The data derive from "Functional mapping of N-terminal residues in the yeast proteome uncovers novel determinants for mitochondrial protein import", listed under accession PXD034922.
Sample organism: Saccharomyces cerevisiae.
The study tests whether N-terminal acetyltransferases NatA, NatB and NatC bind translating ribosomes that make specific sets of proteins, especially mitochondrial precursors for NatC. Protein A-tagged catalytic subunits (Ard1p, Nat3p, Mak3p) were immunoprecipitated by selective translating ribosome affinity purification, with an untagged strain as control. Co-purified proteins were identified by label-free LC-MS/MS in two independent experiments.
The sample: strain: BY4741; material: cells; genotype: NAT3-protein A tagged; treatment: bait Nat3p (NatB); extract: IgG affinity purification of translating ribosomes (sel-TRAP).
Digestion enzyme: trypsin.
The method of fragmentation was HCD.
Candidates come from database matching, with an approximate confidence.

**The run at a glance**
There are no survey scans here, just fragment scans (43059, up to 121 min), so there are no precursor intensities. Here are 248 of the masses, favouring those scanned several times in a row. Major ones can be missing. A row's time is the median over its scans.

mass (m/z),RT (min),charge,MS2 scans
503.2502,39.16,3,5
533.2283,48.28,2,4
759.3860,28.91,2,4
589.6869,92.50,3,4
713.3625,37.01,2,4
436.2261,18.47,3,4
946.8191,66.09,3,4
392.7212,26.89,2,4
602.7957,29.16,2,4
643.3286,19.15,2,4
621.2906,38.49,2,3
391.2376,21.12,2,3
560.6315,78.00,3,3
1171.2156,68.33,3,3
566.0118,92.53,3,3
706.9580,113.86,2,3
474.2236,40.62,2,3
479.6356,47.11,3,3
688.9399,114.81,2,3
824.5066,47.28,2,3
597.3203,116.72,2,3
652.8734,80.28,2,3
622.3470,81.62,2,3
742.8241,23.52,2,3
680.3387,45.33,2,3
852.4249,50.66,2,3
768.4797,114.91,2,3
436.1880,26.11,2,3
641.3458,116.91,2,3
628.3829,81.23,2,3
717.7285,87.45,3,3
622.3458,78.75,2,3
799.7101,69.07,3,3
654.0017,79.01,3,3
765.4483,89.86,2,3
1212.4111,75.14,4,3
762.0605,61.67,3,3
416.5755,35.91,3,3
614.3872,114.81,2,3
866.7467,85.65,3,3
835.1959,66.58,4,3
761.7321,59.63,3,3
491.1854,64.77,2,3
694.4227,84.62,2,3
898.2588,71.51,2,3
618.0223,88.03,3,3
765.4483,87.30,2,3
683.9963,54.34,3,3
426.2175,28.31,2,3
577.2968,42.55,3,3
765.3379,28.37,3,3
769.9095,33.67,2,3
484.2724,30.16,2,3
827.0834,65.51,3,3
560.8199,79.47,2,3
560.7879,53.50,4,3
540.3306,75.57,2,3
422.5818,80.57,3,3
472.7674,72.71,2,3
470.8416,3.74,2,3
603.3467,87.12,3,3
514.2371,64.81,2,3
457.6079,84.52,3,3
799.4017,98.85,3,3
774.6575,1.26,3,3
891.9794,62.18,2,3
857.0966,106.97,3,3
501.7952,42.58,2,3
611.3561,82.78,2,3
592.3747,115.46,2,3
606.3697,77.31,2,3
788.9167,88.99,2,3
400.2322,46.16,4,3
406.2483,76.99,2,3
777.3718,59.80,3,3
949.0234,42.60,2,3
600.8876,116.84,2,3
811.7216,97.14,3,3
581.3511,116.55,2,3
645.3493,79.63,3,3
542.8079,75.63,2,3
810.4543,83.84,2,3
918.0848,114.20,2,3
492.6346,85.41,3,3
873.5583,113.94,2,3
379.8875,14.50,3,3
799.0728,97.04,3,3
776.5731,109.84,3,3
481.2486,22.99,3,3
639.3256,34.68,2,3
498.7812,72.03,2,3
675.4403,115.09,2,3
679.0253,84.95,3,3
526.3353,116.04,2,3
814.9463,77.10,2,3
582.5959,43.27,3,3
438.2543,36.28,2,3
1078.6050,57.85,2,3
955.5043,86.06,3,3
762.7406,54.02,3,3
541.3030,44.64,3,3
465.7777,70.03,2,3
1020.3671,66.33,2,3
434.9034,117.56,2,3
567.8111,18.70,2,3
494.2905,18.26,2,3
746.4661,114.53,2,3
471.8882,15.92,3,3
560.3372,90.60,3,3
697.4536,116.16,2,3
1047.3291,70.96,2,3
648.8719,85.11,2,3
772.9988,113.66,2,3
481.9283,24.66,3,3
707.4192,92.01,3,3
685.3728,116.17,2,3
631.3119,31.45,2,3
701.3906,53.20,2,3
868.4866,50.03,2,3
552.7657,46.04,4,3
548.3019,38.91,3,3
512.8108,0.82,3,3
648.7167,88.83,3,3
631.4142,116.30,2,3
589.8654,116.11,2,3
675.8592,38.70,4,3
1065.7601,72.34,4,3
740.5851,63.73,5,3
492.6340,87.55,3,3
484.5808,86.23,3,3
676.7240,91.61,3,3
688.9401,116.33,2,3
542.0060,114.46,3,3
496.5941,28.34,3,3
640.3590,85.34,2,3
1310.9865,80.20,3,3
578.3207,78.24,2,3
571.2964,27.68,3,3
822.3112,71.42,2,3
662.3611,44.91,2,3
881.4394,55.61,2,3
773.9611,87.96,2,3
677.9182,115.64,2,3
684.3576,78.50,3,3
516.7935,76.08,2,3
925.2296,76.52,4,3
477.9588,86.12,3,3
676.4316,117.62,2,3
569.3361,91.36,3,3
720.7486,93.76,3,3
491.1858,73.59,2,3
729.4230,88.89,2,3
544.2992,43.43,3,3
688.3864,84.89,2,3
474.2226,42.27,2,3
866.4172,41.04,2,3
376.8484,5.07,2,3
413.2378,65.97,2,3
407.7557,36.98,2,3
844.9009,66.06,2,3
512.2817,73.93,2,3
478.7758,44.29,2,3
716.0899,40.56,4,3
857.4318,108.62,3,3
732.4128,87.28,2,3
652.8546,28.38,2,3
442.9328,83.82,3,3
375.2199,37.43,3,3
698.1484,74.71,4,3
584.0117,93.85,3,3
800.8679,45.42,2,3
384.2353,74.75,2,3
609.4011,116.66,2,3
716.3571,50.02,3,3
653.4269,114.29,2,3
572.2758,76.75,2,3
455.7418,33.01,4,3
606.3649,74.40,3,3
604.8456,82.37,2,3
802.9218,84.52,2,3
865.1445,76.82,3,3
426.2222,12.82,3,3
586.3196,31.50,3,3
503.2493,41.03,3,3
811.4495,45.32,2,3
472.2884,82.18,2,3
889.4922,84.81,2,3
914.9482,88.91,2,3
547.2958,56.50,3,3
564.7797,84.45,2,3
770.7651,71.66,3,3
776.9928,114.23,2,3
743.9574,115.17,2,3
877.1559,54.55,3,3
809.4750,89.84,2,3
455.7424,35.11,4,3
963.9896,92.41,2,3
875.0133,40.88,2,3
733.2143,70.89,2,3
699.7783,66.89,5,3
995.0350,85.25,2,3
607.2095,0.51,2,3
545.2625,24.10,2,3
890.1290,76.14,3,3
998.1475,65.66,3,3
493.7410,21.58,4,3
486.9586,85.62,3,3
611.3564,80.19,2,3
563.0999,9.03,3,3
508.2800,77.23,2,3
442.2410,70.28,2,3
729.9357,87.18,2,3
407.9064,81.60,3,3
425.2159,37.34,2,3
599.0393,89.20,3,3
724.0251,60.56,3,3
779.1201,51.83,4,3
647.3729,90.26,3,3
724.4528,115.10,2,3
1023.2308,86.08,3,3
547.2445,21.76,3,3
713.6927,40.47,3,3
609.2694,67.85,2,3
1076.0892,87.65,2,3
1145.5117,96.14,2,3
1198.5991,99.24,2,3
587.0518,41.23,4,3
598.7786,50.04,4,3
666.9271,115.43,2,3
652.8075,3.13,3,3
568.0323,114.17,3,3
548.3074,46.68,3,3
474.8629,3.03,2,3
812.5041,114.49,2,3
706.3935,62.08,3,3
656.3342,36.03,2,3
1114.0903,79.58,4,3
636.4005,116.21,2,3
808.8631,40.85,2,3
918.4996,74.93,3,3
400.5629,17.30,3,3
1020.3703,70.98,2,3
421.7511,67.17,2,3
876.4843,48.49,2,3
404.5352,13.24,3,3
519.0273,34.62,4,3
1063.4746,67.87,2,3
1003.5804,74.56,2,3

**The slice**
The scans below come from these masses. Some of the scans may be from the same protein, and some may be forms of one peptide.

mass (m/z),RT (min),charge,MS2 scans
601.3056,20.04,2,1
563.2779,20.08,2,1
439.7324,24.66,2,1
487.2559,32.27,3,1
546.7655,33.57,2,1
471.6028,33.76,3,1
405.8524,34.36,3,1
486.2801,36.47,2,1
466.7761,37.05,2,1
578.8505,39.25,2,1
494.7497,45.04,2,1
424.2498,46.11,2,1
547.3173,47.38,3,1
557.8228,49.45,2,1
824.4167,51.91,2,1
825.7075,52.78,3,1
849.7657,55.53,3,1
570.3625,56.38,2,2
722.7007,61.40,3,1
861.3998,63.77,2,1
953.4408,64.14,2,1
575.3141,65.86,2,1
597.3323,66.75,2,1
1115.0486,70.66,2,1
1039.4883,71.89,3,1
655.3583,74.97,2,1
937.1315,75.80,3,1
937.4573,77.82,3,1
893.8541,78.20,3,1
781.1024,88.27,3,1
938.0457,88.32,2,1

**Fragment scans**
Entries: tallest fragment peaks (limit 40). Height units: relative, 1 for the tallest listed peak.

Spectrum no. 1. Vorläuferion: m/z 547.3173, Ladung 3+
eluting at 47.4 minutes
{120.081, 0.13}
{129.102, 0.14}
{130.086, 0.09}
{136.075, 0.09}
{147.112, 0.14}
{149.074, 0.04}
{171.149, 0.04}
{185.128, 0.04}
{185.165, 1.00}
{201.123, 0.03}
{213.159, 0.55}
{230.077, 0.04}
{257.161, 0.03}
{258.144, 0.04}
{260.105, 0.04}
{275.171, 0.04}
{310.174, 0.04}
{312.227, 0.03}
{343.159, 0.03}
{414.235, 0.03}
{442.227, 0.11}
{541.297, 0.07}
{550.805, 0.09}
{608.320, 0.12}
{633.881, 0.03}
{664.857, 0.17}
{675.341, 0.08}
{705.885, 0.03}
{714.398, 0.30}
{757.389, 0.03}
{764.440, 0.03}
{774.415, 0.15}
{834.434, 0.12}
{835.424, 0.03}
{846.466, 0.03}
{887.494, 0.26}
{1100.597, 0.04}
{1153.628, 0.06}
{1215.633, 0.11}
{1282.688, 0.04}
Rank 1: LVVLDNVIVRDEQK
Confidence: 0.99
From: mRNA export factor MEX67 (MEX67, Q99257)
Explained peaks: 185.165 is a2, 213.159 is b2, 714.398 is y12²⁺, 887.494 is y7, 664.857 is y11²⁺, 774.415 is y6, 129.102 is y1-H2O, 147.112 is y1, 608.320 is y10²⁺, 1215.633 is y10, 442.227 is internal VLDN, 550.805 is y9²⁺, 130.086 is y1-NH3, 675.341 is y5, 275.171 is y2, 230.077 is internal DN, 1100.597 is y9, 258.144 is y2-NH3, 757.389 is y6-NH3, 343.159 is internal LDN, 705.885 is y12-NH3²⁺, 312.227 is b3, 257.161 is y2-H2O

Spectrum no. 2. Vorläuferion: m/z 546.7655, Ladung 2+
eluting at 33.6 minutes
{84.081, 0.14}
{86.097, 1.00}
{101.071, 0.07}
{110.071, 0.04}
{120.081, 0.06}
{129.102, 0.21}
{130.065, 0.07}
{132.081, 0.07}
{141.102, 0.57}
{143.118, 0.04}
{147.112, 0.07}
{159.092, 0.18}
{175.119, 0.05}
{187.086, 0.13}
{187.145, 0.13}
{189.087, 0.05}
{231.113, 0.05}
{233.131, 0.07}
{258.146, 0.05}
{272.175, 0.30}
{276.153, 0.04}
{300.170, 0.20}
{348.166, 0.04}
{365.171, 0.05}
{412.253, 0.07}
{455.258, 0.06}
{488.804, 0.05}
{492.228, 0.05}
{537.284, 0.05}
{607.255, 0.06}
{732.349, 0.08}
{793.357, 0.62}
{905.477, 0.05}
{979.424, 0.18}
Rank 1: IWSVDSEEK
Confidence: 0.99
From: Periodic tryptophan protein 2 (PWP2, P25635)
Explained peaks: 86.097 is Imm-L/I, 793.357 is y7, 272.175 is a2, 129.102 is y1-H2O, 300.170 is b2, 979.424 is y8, 159.092 is Imm-W, 84.081 is Imm-K-NH3, 147.112 is y1, 607.255 is y5, 492.228 is y4, 258.146 is y2-H2O, 276.153 is y2

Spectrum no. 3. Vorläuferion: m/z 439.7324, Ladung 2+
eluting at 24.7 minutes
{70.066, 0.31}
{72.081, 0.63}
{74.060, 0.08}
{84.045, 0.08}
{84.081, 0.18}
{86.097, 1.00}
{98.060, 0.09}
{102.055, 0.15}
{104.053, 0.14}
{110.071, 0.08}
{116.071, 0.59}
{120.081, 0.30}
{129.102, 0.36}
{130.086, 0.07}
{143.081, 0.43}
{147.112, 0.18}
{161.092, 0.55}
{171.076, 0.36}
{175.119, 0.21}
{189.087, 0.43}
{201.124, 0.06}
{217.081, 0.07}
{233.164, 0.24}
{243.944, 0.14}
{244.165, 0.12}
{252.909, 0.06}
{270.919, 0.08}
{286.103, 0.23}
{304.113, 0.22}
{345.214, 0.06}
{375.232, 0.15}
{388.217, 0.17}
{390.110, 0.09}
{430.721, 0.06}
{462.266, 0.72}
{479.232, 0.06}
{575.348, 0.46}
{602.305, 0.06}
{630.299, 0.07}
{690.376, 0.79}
Rank 1: STDLSSIR
Confidence: 0.99
From: Inner nuclear membrane protein HEH2 (HEH2, Q03281)
Explained peaks: 86.097 is Imm-L/I, 690.376 is y6, 462.266 is y4, 161.092 is a2, 575.348 is y5, 189.087 is b2, 171.076 is b2-H2O, 286.103 is b3-H2O, 304.113 is b3, 175.119 is y1, 375.232 is y3, 74.060 is Imm-T, 217.081 is internal TD, 201.124 is internal LS, 430.721 is p-H2O²⁺

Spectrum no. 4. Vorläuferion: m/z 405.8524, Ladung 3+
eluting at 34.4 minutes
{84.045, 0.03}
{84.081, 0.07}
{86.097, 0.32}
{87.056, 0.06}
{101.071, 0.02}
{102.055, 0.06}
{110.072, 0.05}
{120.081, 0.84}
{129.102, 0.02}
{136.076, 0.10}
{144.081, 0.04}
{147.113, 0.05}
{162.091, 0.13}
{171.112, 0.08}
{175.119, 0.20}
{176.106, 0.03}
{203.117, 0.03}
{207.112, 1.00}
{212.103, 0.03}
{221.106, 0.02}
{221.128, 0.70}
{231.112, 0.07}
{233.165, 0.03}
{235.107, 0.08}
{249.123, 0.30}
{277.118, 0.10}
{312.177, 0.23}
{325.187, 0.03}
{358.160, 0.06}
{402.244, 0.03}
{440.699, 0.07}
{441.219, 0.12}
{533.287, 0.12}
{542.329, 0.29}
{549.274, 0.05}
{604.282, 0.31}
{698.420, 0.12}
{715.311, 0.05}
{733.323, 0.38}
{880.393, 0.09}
Rank 1: SFTFEYEHR
Confidence: 0.99
From: Periodic tryptophan protein 2 (PWP2, P25635)
Explained peaks: 207.112 is a2, 120.081 is Imm-F, 221.128 is internal FT-CO, 733.323 is y5, 604.282 is y4, 249.123 is internal FT, 312.177 is y2, 175.119 is y1, 441.219 is y3, 136.076 is Imm-Y, 277.118 is internal FE, 880.393 is y6, 235.107 is b2, 231.112 is internal FT-H2O, 440.699 is y6²⁺, 102.055 is Imm-E, 358.160 is y5-H2O²⁺, 715.311 is y5-H2O, 110.072 is Imm-H, 84.045 is Imm-E-H2O

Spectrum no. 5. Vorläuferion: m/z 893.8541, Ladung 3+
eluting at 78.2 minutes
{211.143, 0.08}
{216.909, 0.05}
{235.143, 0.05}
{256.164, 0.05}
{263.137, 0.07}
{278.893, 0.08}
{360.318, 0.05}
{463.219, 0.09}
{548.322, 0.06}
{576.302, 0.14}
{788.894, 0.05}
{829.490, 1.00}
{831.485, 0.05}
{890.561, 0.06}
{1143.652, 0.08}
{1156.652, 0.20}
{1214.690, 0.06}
Rank 1: VYEAIPIKEIPLVASNIPAIYLPR
Confidence: 0.90
From: Periodic tryptophan protein 2 (PWP2, P25635)
Explained peaks: 829.490 is y7, 1156.652 is b10, 576.302 is b5, 463.219 is b4, 211.143 is internal IP, 1143.652 is y10, 263.137 is b2, 548.322 is y4, 1214.690 is y11, 235.143 is a2

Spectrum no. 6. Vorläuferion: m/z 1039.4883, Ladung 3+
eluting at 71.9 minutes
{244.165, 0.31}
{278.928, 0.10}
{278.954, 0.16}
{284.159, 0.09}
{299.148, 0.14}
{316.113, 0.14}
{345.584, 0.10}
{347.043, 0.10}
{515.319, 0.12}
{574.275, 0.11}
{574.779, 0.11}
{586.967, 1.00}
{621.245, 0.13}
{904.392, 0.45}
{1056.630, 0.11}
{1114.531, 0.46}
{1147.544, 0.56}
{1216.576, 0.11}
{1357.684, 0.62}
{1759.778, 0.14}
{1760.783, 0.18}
Rank 1: DEAFFENHIINNWEPLPDSTTSSLDPK
Confidence: 0.60
From: Eukaryotic translation initiation factor 2A (YGR054W, P53235), if the peptide is right
Explained peaks: 1357.684 is y13, 1147.544 is y11, 244.165 is y2, 1760.783 is b14 iso1, 316.113 is b3, 1759.778 is b14, 1216.576 is b10, 574.779 is y11²⁺ iso1, 574.275 is y11²⁺

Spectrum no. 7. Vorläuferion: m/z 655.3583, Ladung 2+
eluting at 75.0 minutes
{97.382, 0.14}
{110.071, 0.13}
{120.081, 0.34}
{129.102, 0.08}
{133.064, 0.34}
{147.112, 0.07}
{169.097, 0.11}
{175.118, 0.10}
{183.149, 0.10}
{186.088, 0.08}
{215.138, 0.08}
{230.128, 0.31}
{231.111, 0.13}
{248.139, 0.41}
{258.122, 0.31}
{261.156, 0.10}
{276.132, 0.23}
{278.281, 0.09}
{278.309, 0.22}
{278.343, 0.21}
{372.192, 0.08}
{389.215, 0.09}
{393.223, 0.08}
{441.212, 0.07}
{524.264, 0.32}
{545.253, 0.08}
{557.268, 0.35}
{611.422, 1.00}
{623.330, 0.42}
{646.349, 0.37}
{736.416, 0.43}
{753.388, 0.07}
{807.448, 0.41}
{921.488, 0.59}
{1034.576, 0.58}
Rank 1: QFLNALVMAFR
Confidence: 0.99
From: Periodic tryptophan protein 2 (PWP2, P25635)
Explained peaks: 921.488 is y8, 1034.576 is y9, 736.416 is y6, 623.330 is y5, 807.448 is y7, 248.139 is a2, 646.349 is p-H2O²⁺, 557.268 is b5-NH3, 120.081 is Imm-F, 524.264 is y4, 258.122 is b2-H2O, 276.132 is b2, 261.156 is internal FL, 175.118 is y1, 389.215 is b3, 186.088 is internal NA, 393.223 is y3, 372.192 is b3-NH3

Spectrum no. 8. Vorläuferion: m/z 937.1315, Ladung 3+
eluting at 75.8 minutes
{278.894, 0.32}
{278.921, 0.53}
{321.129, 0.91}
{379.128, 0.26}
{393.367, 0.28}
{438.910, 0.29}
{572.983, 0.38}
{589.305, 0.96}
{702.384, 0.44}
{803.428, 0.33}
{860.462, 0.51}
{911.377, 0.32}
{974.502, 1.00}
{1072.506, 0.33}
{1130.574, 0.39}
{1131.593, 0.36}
Rank 1: SYYGENTLYLLSFQGVNGTLGGNSVR
Confidence: 0.60
From: Eukaryotic translation initiation factor 2A (YGR054W, P53235), if the peptide is right
Explained peaks: 974.502 is y10, 589.305 is y6, 860.462 is y9, 702.384 is y7, 1130.574 is y12, 803.428 is y8, 911.377 is b8-NH3

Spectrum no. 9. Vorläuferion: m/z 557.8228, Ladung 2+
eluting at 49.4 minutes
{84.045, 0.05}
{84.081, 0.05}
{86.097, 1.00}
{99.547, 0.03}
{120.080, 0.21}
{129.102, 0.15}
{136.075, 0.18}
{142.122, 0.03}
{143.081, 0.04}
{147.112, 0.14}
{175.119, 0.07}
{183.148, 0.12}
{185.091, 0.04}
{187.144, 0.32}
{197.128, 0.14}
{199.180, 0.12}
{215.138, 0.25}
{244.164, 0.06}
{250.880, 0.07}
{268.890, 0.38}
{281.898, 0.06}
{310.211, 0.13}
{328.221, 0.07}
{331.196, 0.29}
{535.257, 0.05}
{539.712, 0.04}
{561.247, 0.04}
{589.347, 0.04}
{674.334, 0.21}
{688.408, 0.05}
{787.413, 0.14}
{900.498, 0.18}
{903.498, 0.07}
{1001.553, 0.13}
Rank 1: ITLIIDDPSK
Confidence: 0.99
From: Ribonuclease P/MRP protein subunit RPP1 (RPP1, P38786)
Explained peaks: 86.097 is Imm-L/I, 187.144 is a2, 331.196 is y3, 215.138 is b2, 674.334 is y6, 900.498 is y8, 129.102 is y1-H2O, 197.128 is b2-H2O, 147.112 is y1, 787.413 is y7, 310.211 is b3-H2O, 1001.553 is y9, 328.221 is b3, 84.081 is Imm-K-NH3, 561.247 is y5, 185.091 is internal PS

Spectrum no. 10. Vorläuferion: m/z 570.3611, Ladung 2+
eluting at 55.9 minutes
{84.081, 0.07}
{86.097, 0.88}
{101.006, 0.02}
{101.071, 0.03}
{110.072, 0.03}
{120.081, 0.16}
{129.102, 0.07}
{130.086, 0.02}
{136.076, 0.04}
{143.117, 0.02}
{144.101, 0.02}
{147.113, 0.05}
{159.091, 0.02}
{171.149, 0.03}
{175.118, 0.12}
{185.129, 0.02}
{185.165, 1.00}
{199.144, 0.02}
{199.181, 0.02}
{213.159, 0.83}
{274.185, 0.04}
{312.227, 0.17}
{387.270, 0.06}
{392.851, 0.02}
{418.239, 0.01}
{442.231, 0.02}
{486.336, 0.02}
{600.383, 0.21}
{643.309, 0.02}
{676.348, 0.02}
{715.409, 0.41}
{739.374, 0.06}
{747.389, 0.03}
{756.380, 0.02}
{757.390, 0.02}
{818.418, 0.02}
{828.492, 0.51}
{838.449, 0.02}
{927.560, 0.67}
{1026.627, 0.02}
Against scan 1, this peptide measures about 500.22 Da lighter. The peaks in common include that scan's b2 and b3. Moved by the same mass: scan 1's y5 to 175.118 (y1 here), y6 to 274.185 (y2 here), y7 to 387.270 (y3 here), y9 to 600.383 (y5 here), y10 to 715.409 (y6 here).
Rank 1: LVVLDNVIVR
Confidence: 0.99
From: mRNA export factor MEX67 (MEX67, Q99257)
Explained peaks: 185.165 is a2, 86.097 is Imm-L/I, 213.159 is b2, 927.560 is y8, 828.492 is y7, 715.409 is y6, 600.383 is y5, 312.227 is b3, 175.118 is y1, 387.270 is y3, 274.185 is y2, 171.149 is internal VV-CO, 199.144 is internal VV, 486.336 is y4, 442.231 is internal VLDN, 1026.627 is y9

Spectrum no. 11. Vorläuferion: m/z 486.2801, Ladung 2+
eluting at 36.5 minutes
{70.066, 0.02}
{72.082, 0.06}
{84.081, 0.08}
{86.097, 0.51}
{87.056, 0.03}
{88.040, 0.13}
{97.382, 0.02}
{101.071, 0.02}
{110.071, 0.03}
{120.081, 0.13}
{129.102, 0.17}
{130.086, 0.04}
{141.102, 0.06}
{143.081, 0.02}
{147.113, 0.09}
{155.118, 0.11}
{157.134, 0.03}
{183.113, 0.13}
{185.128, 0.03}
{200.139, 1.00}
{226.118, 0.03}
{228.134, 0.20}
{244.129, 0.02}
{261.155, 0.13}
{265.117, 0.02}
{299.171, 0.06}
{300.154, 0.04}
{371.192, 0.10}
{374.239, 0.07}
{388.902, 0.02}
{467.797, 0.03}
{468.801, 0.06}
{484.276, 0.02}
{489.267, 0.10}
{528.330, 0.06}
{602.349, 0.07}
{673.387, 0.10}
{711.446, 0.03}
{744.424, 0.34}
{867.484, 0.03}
Rank 1: NIAAIDLNK
Confidence: 0.99
From: Periodic tryptophan protein 2 (PWP2, P25635)
Explained peaks: 200.139 is a2, 86.097 is Imm-L/I, 744.424 is y7, 228.134 is b2, 129.102 is y1-H2O, 261.155 is y2, 88.040 is Imm-D, 673.387 is y6, 371.192 is internal AAID, 489.267 is y4, 147.113 is y1, 84.081 is Imm-K-NH3, 602.349 is y5, 374.239 is y3, 299.171 is b3, 130.086 is y1-NH3, 300.154 is internal AID, 87.056 is a1, 185.128 is internal IA, 157.134 is internal IA-CO, 143.081 is internal AA, 244.129 is y2-NH3

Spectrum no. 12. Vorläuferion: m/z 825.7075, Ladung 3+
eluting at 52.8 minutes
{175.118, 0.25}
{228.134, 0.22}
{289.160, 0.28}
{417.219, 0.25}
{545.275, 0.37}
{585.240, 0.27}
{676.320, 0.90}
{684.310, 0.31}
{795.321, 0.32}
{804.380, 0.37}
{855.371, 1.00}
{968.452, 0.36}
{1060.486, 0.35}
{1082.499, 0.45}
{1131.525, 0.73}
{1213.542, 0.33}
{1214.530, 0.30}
Rank 1: (ac)-SGFHNVGNINMMAQQQMQQNR
Confidence: 0.99
From: mRNA export factor MEX67 (MEX67, Q99257)
Explained peaks: 855.371 is b8, 676.320 is y5, 1131.525 is y9, 1082.499 is b10, 804.380 is y6, 545.275 is y4, 968.452 is b9, 1060.486 is y8, 1213.542 is b11, 684.310 is b6, 289.160 is y2, 585.240 is b5, 175.118 is y1, 417.219 is y3, 228.134 is internal NI

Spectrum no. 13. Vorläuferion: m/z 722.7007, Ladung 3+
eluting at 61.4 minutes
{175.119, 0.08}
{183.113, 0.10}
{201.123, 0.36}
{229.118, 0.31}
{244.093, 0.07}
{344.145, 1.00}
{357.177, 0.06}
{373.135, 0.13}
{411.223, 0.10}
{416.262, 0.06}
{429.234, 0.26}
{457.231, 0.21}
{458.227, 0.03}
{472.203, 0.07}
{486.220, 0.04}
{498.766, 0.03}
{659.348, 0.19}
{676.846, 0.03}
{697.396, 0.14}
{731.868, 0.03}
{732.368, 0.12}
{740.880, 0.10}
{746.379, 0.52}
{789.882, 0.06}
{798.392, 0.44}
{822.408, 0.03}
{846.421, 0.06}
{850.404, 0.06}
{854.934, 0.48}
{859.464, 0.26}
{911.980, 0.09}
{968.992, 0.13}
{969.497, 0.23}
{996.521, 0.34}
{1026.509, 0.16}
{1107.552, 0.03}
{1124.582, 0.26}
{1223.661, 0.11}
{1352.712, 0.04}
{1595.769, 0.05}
Rank 1: no confident match

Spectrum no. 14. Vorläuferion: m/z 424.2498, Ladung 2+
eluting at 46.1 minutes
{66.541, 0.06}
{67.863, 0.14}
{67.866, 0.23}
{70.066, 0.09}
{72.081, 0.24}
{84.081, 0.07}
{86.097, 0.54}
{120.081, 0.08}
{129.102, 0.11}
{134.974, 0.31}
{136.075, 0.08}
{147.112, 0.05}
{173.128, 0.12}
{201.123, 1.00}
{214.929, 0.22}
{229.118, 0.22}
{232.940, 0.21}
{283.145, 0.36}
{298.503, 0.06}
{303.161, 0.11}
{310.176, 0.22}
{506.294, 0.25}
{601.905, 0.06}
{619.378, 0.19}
Rank 1: DILPVYK
Confidence: 0.95
From: Cullin-8 (RTT101, P47050)
Explained peaks: 201.123 is a2, 86.097 is Imm-L/I, 506.294 is y4, 72.081 is Imm-V, 229.118 is b2, 310.176 is y2, 619.378 is y5, 129.102 is y1-H2O, 70.066 is Imm-P, 136.075 is Imm-Y, 84.081 is Imm-K-NH3, 147.112 is y1

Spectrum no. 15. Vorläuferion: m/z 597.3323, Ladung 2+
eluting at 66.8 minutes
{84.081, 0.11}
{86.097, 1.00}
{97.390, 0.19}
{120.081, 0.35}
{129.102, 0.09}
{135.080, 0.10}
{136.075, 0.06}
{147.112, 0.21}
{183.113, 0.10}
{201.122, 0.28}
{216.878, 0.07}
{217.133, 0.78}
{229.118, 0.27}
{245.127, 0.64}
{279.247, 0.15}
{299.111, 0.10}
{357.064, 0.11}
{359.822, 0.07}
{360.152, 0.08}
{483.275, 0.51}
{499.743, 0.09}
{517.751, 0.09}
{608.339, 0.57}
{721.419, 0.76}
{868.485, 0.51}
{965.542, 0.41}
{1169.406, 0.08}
Rank 1: IDPFISFNLK
Confidence: 0.99
From: Membrane protein PTM1 (PTM1, P32857)
Explained peaks: 86.097 is Imm-L/I, 217.133 is internal PF-CO, 721.419 is y6, 245.127 is internal PF, 608.339 is y5, 868.485 is y7, 483.275 is y8²⁺, 965.542 is y8, 120.081 is Imm-F, 201.122 is a2, 229.118 is b2, 147.112 is y1, 84.081 is Imm-K-NH3, 129.102 is y1-H2O, 360.152 is internal DPF

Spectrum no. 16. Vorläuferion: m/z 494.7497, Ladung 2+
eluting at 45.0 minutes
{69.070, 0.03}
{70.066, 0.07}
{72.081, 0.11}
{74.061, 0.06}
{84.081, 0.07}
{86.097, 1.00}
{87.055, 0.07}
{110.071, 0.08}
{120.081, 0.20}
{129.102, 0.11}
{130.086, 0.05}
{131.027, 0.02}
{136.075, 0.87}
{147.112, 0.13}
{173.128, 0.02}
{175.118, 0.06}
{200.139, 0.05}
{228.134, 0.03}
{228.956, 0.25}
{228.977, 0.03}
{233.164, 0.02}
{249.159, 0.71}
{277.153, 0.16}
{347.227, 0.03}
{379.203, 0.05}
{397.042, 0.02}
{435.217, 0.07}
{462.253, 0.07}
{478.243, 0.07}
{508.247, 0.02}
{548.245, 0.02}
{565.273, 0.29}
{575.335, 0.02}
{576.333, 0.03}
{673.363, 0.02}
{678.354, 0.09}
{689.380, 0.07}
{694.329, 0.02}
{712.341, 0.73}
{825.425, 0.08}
Rank 1: YLFSTAMR
Confidence: 0.99
From: Periodic tryptophan protein 2 (PWP2, P25635)
Explained peaks: 86.097 is Imm-L/I, 136.075 is Imm-Y, 712.341 is y6, 249.159 is a2, 565.273 is y5, 120.081 is Imm-F, 277.153 is b2, 825.425 is y7, 478.243 is y4, 175.118 is y1, 74.061 is Imm-T, 694.329 is y6-H2O, 548.245 is y5-NH3
Probably co-isolated: IQHELGINIDSLK (3+, m/z 493.94): 147.112 is y1, 347.227 is y3, 462.253 is y4, 508.247 is b4, 575.335 is y5, 678.354 is b6, 689.380 is y6

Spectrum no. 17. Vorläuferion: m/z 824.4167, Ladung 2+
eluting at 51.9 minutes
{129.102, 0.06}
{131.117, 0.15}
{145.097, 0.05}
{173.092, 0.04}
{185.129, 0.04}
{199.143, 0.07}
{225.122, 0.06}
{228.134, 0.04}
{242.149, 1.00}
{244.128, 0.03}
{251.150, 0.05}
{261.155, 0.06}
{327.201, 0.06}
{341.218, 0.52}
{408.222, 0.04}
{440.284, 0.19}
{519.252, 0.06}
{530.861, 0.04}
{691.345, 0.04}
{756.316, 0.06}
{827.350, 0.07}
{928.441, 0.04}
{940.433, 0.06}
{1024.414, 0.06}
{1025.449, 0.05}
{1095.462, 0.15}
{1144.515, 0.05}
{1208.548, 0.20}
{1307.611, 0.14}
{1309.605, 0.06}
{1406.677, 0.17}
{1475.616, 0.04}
Rank 1: IQVVIASDESSHLSY
Confidence: 0.90
From: Uncharacterized protein YHR127W (YHR127W, P38833)
Explained peaks: 242.149 is b2, 341.218 is b3, 1208.548 is y11, 440.284 is b4, 1406.677 is y13, 1095.462 is y10, 1307.611 is y12, 199.143 is internal VV, 327.201 is internal QVV, 1024.414 is y9, 225.122 is b2-NH3, 519.252 is y4, 251.150 is internal HL, 228.134 is internal QV, 185.129 is internal IA

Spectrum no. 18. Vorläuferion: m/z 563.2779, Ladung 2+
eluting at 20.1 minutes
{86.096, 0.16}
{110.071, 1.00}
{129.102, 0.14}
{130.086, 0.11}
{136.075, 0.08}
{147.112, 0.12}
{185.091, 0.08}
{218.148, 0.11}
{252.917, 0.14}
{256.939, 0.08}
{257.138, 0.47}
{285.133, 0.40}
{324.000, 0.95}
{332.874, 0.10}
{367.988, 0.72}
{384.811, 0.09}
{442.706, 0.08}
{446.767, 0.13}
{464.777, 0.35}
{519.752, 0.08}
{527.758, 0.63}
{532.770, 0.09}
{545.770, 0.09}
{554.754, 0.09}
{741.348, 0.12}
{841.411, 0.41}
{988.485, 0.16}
Rank 1: HFFYANQAK
Confidence: 0.99
From: Periodic tryptophan protein 2 (PWP2, P25635)
Explained peaks: 110.071 is Imm-H, 257.138 is a2, 841.411 is y7, 285.133 is b2, 988.485 is y8, 129.102 is y1-H2O, 147.112 is y1, 130.086 is y1-NH3, 218.148 is y2, 554.754 is p-NH3²⁺, 136.075 is Imm-Y

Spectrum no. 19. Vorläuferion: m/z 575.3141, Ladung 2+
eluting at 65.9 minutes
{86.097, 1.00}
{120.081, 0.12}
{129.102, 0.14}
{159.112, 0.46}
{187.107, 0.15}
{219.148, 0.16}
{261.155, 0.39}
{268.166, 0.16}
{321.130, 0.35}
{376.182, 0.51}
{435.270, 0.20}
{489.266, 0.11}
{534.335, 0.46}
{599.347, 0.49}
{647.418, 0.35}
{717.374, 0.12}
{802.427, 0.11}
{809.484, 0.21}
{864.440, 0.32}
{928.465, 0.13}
Rank 1: VSVFDLIN(deam)NK
Confidence: 0.95
From: Periodic tryptophan protein 2 (PWP2, P25635)
Explained peaks: 86.097 is Imm-L/I, 376.182 is y3, 159.112 is a2, 261.155 is y2, 864.440 is y7, 268.166 is b3-H2O, 187.107 is b2, 129.102 is y1-H2O, 717.374 is y6, 120.081 is Imm-F, 489.266 is y4

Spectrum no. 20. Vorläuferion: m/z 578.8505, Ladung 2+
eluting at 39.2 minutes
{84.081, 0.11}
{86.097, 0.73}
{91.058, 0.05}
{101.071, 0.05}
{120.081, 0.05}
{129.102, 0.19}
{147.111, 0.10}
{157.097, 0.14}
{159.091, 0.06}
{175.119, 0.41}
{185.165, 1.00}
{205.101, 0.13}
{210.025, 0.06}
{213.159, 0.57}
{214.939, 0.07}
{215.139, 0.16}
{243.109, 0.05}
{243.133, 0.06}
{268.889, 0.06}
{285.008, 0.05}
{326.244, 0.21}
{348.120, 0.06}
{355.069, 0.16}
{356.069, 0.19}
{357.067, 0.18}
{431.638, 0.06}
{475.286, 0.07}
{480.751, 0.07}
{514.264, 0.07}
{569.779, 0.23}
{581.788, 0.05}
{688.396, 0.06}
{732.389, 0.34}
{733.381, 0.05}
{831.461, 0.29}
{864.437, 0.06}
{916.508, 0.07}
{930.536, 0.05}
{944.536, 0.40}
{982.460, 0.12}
Rank 1: VILVQEQLSK
Confidence: 0.99
From: DNA-directed RNA polymerase III subunit RPC2 (RET1, P22276)
Explained peaks: 185.165 is a2, 86.097 is Imm-L/I, 213.159 is b2, 944.536 is y8, 732.389 is y6, 831.461 is y7, 326.244 is b3, 129.102 is y1-H2O, 84.081 is Imm-K-NH3, 147.111 is y1, 475.286 is y4, 101.071 is Imm-Q

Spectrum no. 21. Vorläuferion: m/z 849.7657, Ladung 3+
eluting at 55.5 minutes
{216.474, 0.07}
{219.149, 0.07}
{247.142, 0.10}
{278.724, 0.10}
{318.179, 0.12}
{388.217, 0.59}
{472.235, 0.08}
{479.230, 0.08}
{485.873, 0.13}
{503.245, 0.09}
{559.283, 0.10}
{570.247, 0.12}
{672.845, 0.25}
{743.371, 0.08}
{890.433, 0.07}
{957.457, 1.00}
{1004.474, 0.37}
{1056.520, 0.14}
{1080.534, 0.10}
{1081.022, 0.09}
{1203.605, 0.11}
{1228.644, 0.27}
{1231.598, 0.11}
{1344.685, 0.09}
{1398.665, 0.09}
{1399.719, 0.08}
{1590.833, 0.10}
Rank 1: RQLESEFNINLFVPNKDDPSGK
Confidence: 0.90
From: Protein SCP160 (SCP160, P06105)
Explained peaks: 957.457 is y9, 388.217 is y4, 1004.474 is b8, 672.845 is b11²⁺, 1056.520 is y10, 570.247 is internal PNKDD, 1231.598 is b10, 1203.605 is y11, 559.283 is b9²⁺, 247.142 is internal FV, 1080.534 is b18²⁺, 1590.833 is b13, 503.245 is y5, 1344.685 is b11, 479.230 is y9²⁺, 743.371 is b6, 219.149 is internal FV-CO, 890.433 is b7

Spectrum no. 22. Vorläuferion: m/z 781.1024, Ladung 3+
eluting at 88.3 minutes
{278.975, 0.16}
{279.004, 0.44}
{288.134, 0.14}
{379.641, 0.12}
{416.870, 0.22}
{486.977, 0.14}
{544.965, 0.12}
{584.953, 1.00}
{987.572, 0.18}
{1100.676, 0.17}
Rank 1: TWVIVPMNNSVIIASDLLTVR
Confidence: 0.60
From: mRNA export factor MEX67 (MEX67, Q99257), if the peptide is right
Explained peaks: 987.572 is y9, 1100.676 is y10, 288.134 is b2

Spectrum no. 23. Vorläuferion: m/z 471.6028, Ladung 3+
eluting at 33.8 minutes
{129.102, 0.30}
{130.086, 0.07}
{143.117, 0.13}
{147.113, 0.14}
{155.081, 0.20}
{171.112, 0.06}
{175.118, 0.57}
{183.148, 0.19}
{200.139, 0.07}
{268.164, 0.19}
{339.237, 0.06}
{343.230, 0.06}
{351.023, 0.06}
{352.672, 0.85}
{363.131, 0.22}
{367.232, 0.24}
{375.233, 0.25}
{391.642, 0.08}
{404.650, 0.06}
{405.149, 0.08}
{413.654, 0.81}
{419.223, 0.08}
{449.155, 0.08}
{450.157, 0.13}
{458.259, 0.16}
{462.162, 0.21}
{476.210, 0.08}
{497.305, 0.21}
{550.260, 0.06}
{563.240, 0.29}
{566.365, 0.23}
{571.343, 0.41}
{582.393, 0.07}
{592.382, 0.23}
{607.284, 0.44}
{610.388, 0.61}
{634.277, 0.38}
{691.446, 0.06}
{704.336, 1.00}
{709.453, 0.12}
Rank 1: KTIPGLVPGMSANK
Confidence: 0.99
From: Eukaryotic translation initiation factor 2A (YGR054W, P53235)
Explained peaks: 704.336 is y7, 352.672 is y7²⁺, 610.388 is b6, 607.284 is y6, 129.102 is y1-H2O, 367.232 is internal PGLV, 592.382 is b6-H2O, 497.305 is b5, 155.081 is internal PG, 268.164 is internal IPG, 147.113 is y1, 143.117 is internal GL-CO, 709.453 is b7, 419.223 is y4, 130.086 is y1-NH3, 582.393 is a6, 691.446 is b7-H2O, 343.230 is b3, 550.260 is y5, 171.112 is internal GL

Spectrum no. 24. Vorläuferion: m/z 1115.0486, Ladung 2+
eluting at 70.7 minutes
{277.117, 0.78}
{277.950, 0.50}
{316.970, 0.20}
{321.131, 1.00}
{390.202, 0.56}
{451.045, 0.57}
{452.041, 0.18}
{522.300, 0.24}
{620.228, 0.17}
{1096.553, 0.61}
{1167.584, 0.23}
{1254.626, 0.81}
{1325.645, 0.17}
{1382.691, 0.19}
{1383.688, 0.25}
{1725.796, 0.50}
Rank 1: FELLDNNGASAGTSDTISFLR isolated at M+1
Confidence: 0.90
From: mRNA export factor MEX67 (MEX67, Q99257)
Explained peaks: 1254.626 is y12, 277.117 is b2, 1096.553 is y10, 390.202 is b3, 1725.796 is y17, 1383.688 is y14 iso1, 522.300 is y4, 1167.584 is y11, 1382.691 is y14, 1325.645 is y13

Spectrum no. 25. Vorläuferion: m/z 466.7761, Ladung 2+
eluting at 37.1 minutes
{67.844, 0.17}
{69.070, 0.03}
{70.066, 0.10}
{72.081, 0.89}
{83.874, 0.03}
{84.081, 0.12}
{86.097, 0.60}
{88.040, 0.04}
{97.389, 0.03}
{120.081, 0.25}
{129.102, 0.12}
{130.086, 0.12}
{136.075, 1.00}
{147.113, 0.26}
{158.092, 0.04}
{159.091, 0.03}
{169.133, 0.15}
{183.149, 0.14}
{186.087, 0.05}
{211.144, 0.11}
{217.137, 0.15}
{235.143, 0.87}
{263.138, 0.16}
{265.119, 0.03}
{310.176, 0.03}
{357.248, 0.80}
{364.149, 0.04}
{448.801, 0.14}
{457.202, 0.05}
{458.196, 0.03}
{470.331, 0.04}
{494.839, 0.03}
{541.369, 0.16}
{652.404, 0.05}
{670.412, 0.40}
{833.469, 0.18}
Rank 1: VYEAIPIK
Confidence: 0.99
From: Periodic tryptophan protein 2 (PWP2, P25635)
Explained peaks: 136.075 is Imm-Y, 72.081 is Imm-V, 235.143 is a2, 357.248 is y3, 86.097 is Imm-L/I, 670.412 is y6, 147.113 is y1, 833.469 is y7, 541.369 is y5, 263.138 is b2, 183.149 is internal IP-CO, 84.081 is Imm-K-NH3, 129.102 is y1-H2O, 130.086 is y1-NH3, 211.144 is internal IP, 70.066 is Imm-P, 652.404 is y6-H2O, 470.331 is y4, 364.149 is internal YEA

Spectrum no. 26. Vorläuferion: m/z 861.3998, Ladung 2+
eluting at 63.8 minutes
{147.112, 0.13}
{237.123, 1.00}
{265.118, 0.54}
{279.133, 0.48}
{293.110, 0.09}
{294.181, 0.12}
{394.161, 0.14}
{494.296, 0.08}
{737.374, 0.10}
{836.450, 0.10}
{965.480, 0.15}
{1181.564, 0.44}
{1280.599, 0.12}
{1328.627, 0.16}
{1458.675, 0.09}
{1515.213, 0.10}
Rank 1: TYEFSEEVQDSLFK
Confidence: 0.99
From: Protein SCP160 (SCP160, P06105)
Explained peaks: 237.123 is a2, 265.118 is b2, 1181.564 is y10, 1328.627 is y11, 965.480 is y8, 394.161 is b3, 147.112 is y1, 294.181 is y2, 836.450 is y7, 737.374 is y6, 293.110 is internal YE, 494.296 is y4

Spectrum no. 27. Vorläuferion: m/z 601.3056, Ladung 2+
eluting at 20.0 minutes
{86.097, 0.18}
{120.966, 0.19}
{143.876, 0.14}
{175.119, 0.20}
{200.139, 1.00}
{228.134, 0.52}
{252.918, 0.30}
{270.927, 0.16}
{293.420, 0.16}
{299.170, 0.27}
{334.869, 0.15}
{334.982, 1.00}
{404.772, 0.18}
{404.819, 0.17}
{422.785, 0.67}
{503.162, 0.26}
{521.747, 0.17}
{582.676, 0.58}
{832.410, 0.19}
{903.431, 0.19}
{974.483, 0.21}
Rank 1: NLAATTFNGHR
Confidence: 0.90
From: Periodic tryptophan protein 2 (PWP2, P25635)
Explained peaks: 200.139 is a2, 228.134 is b2, 299.170 is b3, 974.483 is y9, 175.119 is y1, 832.410 is y7, 903.431 is y8, 86.097 is Imm-L/I

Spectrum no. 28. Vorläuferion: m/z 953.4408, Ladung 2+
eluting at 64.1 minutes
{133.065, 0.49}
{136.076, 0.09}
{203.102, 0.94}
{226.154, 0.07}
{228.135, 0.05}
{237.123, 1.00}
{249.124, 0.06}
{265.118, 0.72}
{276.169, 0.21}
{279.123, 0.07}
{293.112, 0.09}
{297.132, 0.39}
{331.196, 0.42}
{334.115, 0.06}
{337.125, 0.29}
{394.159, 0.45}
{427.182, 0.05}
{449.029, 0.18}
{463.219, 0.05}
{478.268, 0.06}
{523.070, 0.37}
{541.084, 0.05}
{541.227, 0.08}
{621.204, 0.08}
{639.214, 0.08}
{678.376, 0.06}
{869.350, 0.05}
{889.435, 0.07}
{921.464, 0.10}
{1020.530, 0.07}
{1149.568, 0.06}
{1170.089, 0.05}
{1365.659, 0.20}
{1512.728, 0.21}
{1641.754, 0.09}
Compared with scan 26, the neutral mass is about 184.08 Da heavier. Shared peaks include scan 26's b2 and b3. Shifted by that mass: scan 26's y1 to 331.196 (y3 here), y2 to 478.268 (y4 here), y4 to 678.376 (y6 here), y6 to 921.464 (y8 here), y7 to 1020.530 (y9 here).
Rank 1: TYEFSEEVQDSLFKPS
Confidence: 0.99
From: Protein SCP160 (SCP160, P06105)
Explained peaks: 237.123 is a2, 203.102 is y2, 265.118 is b2, 394.159 is b3, 331.196 is y3, 1512.728 is y13, 276.169 is internal FK, 1365.659 is y12, 921.464 is y8, 1641.754 is y14, 293.112 is internal YE, 136.076 is Imm-Y, 541.227 is b4, 1020.530 is y9, 226.154 is internal KP, 678.376 is y6, 1149.568 is y10, 478.268 is y4, 463.219 is internal DSLF, 228.135 is internal VQ

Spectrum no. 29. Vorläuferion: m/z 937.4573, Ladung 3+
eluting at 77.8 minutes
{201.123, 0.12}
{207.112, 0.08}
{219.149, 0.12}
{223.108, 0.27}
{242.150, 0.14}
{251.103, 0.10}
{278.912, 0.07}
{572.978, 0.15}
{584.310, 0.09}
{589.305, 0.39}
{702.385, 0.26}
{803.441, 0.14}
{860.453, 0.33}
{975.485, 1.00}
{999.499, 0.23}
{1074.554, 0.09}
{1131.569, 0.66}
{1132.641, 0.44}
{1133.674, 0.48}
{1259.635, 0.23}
Rank 1: SYYGENTLYLLSFQGVN(deam)GTLGGNSVR
Confidence: 0.90
From: Eukaryotic translation initiation factor 2A (YGR054W, P53235)
Explained peaks: 975.485 is y10, 1131.569 is y12, 589.305 is y6, 860.453 is y9, 223.108 is a2, 702.385 is y7, 1259.635 is y13, 803.441 is y8, 201.123 is internal LS, 251.103 is b2, 1074.554 is y11

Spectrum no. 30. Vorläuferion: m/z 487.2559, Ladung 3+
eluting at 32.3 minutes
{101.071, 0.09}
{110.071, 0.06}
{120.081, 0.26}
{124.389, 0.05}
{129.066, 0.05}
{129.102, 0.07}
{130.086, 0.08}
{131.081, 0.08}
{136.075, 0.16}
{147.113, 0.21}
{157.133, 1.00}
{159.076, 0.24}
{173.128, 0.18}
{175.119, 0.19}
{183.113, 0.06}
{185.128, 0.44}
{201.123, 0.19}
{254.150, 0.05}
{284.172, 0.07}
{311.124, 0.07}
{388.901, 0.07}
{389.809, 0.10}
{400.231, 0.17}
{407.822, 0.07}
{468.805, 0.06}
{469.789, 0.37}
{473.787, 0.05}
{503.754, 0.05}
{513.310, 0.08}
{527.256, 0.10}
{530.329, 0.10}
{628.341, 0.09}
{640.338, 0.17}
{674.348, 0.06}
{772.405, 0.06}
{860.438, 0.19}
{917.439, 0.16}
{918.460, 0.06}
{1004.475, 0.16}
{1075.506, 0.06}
Rank 1: ALLSASGGYINEHK
Confidence: 0.99
From: Periodic tryptophan protein 2 (PWP2, P25635)
Explained peaks: 157.133 is a2, 185.128 is b2, 159.076 is internal SA, 147.113 is y1, 201.123 is internal LS, 173.128 is internal LS-CO, 640.338 is y5, 1004.475 is y9, 917.439 is y8, 136.075 is Imm-Y, 527.256 is y4, 130.086 is y1-NH3, 131.081 is internal SA-CO, 129.102 is y1-H2O, 284.172 is y2, 183.113 is internal LS-H2O, 110.071 is Imm-H, 1075.506 is y10

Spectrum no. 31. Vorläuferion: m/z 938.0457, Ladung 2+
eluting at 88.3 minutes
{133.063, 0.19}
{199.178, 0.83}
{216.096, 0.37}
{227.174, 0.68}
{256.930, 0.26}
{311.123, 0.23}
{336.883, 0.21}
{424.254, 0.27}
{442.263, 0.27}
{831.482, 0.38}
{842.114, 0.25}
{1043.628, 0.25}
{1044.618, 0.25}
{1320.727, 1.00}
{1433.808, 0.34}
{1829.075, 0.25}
Rank 1: ILSQINYLVSELEILK
Confidence: 0.90
From: Uncharacterized protein YIL161W (YIL161W, P40449)
Explained peaks: 1320.727 is y11, 199.178 is a2, 227.174 is b2, 831.482 is y7, 216.096 is internal SQ, 1433.808 is y12, 442.263 is b4, 424.254 is b4-H2O, 1044.618 is b9, 1043.628 is y9

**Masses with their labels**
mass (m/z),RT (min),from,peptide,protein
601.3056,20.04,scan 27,NLAATTFNGHR,PWP2
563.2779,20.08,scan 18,HFFYANQAK,PWP2
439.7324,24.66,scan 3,STDLSSIR,HEH2
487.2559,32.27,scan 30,ALLSASGGYINEHK,PWP2
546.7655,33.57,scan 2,IWSVDSEEK,PWP2
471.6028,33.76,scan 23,KTIPGLVPGMSANK,YGR054W
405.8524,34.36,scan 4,SFTFEYEHR,PWP2
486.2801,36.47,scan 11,NIAAIDLNK,PWP2
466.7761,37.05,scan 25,VYEAIPIK,PWP2
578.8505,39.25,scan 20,VILVQEQLSK,RET1
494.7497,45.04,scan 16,YLFSTAMR,PWP2
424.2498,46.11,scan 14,DILPVYK,RTT101
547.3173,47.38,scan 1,LVVLDNVIVRDEQK,MEX67
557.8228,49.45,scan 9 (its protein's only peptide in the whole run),ITLIIDDPSK,RPP1 (rests on one peptide)
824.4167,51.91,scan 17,IQVVIASDESSHLSY,YHR127W
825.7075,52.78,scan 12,(ac)-SGFHNVGNINMMAQQQMQQNR,MEX67
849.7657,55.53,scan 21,RQLESEFNINLFVPNKDDPSGK,SCP160
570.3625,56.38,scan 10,LVVLDNVIVR,MEX67
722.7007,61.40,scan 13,no label,-
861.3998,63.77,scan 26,TYEFSEEVQDSLFK,SCP160
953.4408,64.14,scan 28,TYEFSEEVQDSLFKPS,SCP160
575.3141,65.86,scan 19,VSVFDLIN(deam)NK,PWP2
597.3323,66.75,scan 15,IDPFISFNLK,PTM1
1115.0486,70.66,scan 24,FELLDNNGASAGTSDTISFLR isolated at M+1,MEX67
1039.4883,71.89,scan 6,DEAFFENHIINNWEPLPDSTTSSLDPK (uncertain),"YGR054W, if the peptide is right"
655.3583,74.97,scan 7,QFLNALVMAFR,PWP2
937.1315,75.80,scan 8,SYYGENTLYLLSFQGVNGTLGGNSVR (uncertain),"YGR054W, if the peptide is right"
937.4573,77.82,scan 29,SYYGENTLYLLSFQGVN(deam)GTLGGNSVR,YGR054W
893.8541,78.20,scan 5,VYEAIPIKEIPLVASNIPAIYLPR,PWP2
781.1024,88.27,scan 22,TWVIVPMNNSVIIASDLLTVR (uncertain),"MEX67, if the peptide is right"
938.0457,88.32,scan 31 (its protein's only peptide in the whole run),ILSQINYLVSELEILK,YIL161W (rests on one peptide)

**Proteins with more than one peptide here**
- Scans 1, 10, 12 and 24: 4 peptides of mRNA export factor MEX67 (MEX67, Q99257). These scans cover residues 2-22, 88-108 and 243-256 of its 599 residues. Scan 22 may belong here too.
- Scans 2, 4, 5, 7, 11, 16, 18, 19, 25, 27 and 30: 11 peptides of Periodic tryptophan protein 2 (PWP2, P25635). These scans cover residues 37-55, 57-65, 172-191, 254-262, 734-744, 754-777 and 801-822 of its 923 residues.
- Scans 21, 26 and 28: 3 peptides of Protein SCP160 (SCP160, P06105). These scans cover residues 563-578 and 963-984 of its 1222 residues.
- Scans 23 and 29: 2 peptides of Eukaryotic translation initiation factor 2A (YGR054W, P53235). These scans cover residues 261-286 and 532-545 of its 642 residues. Scans 6 and 8 may belong here too.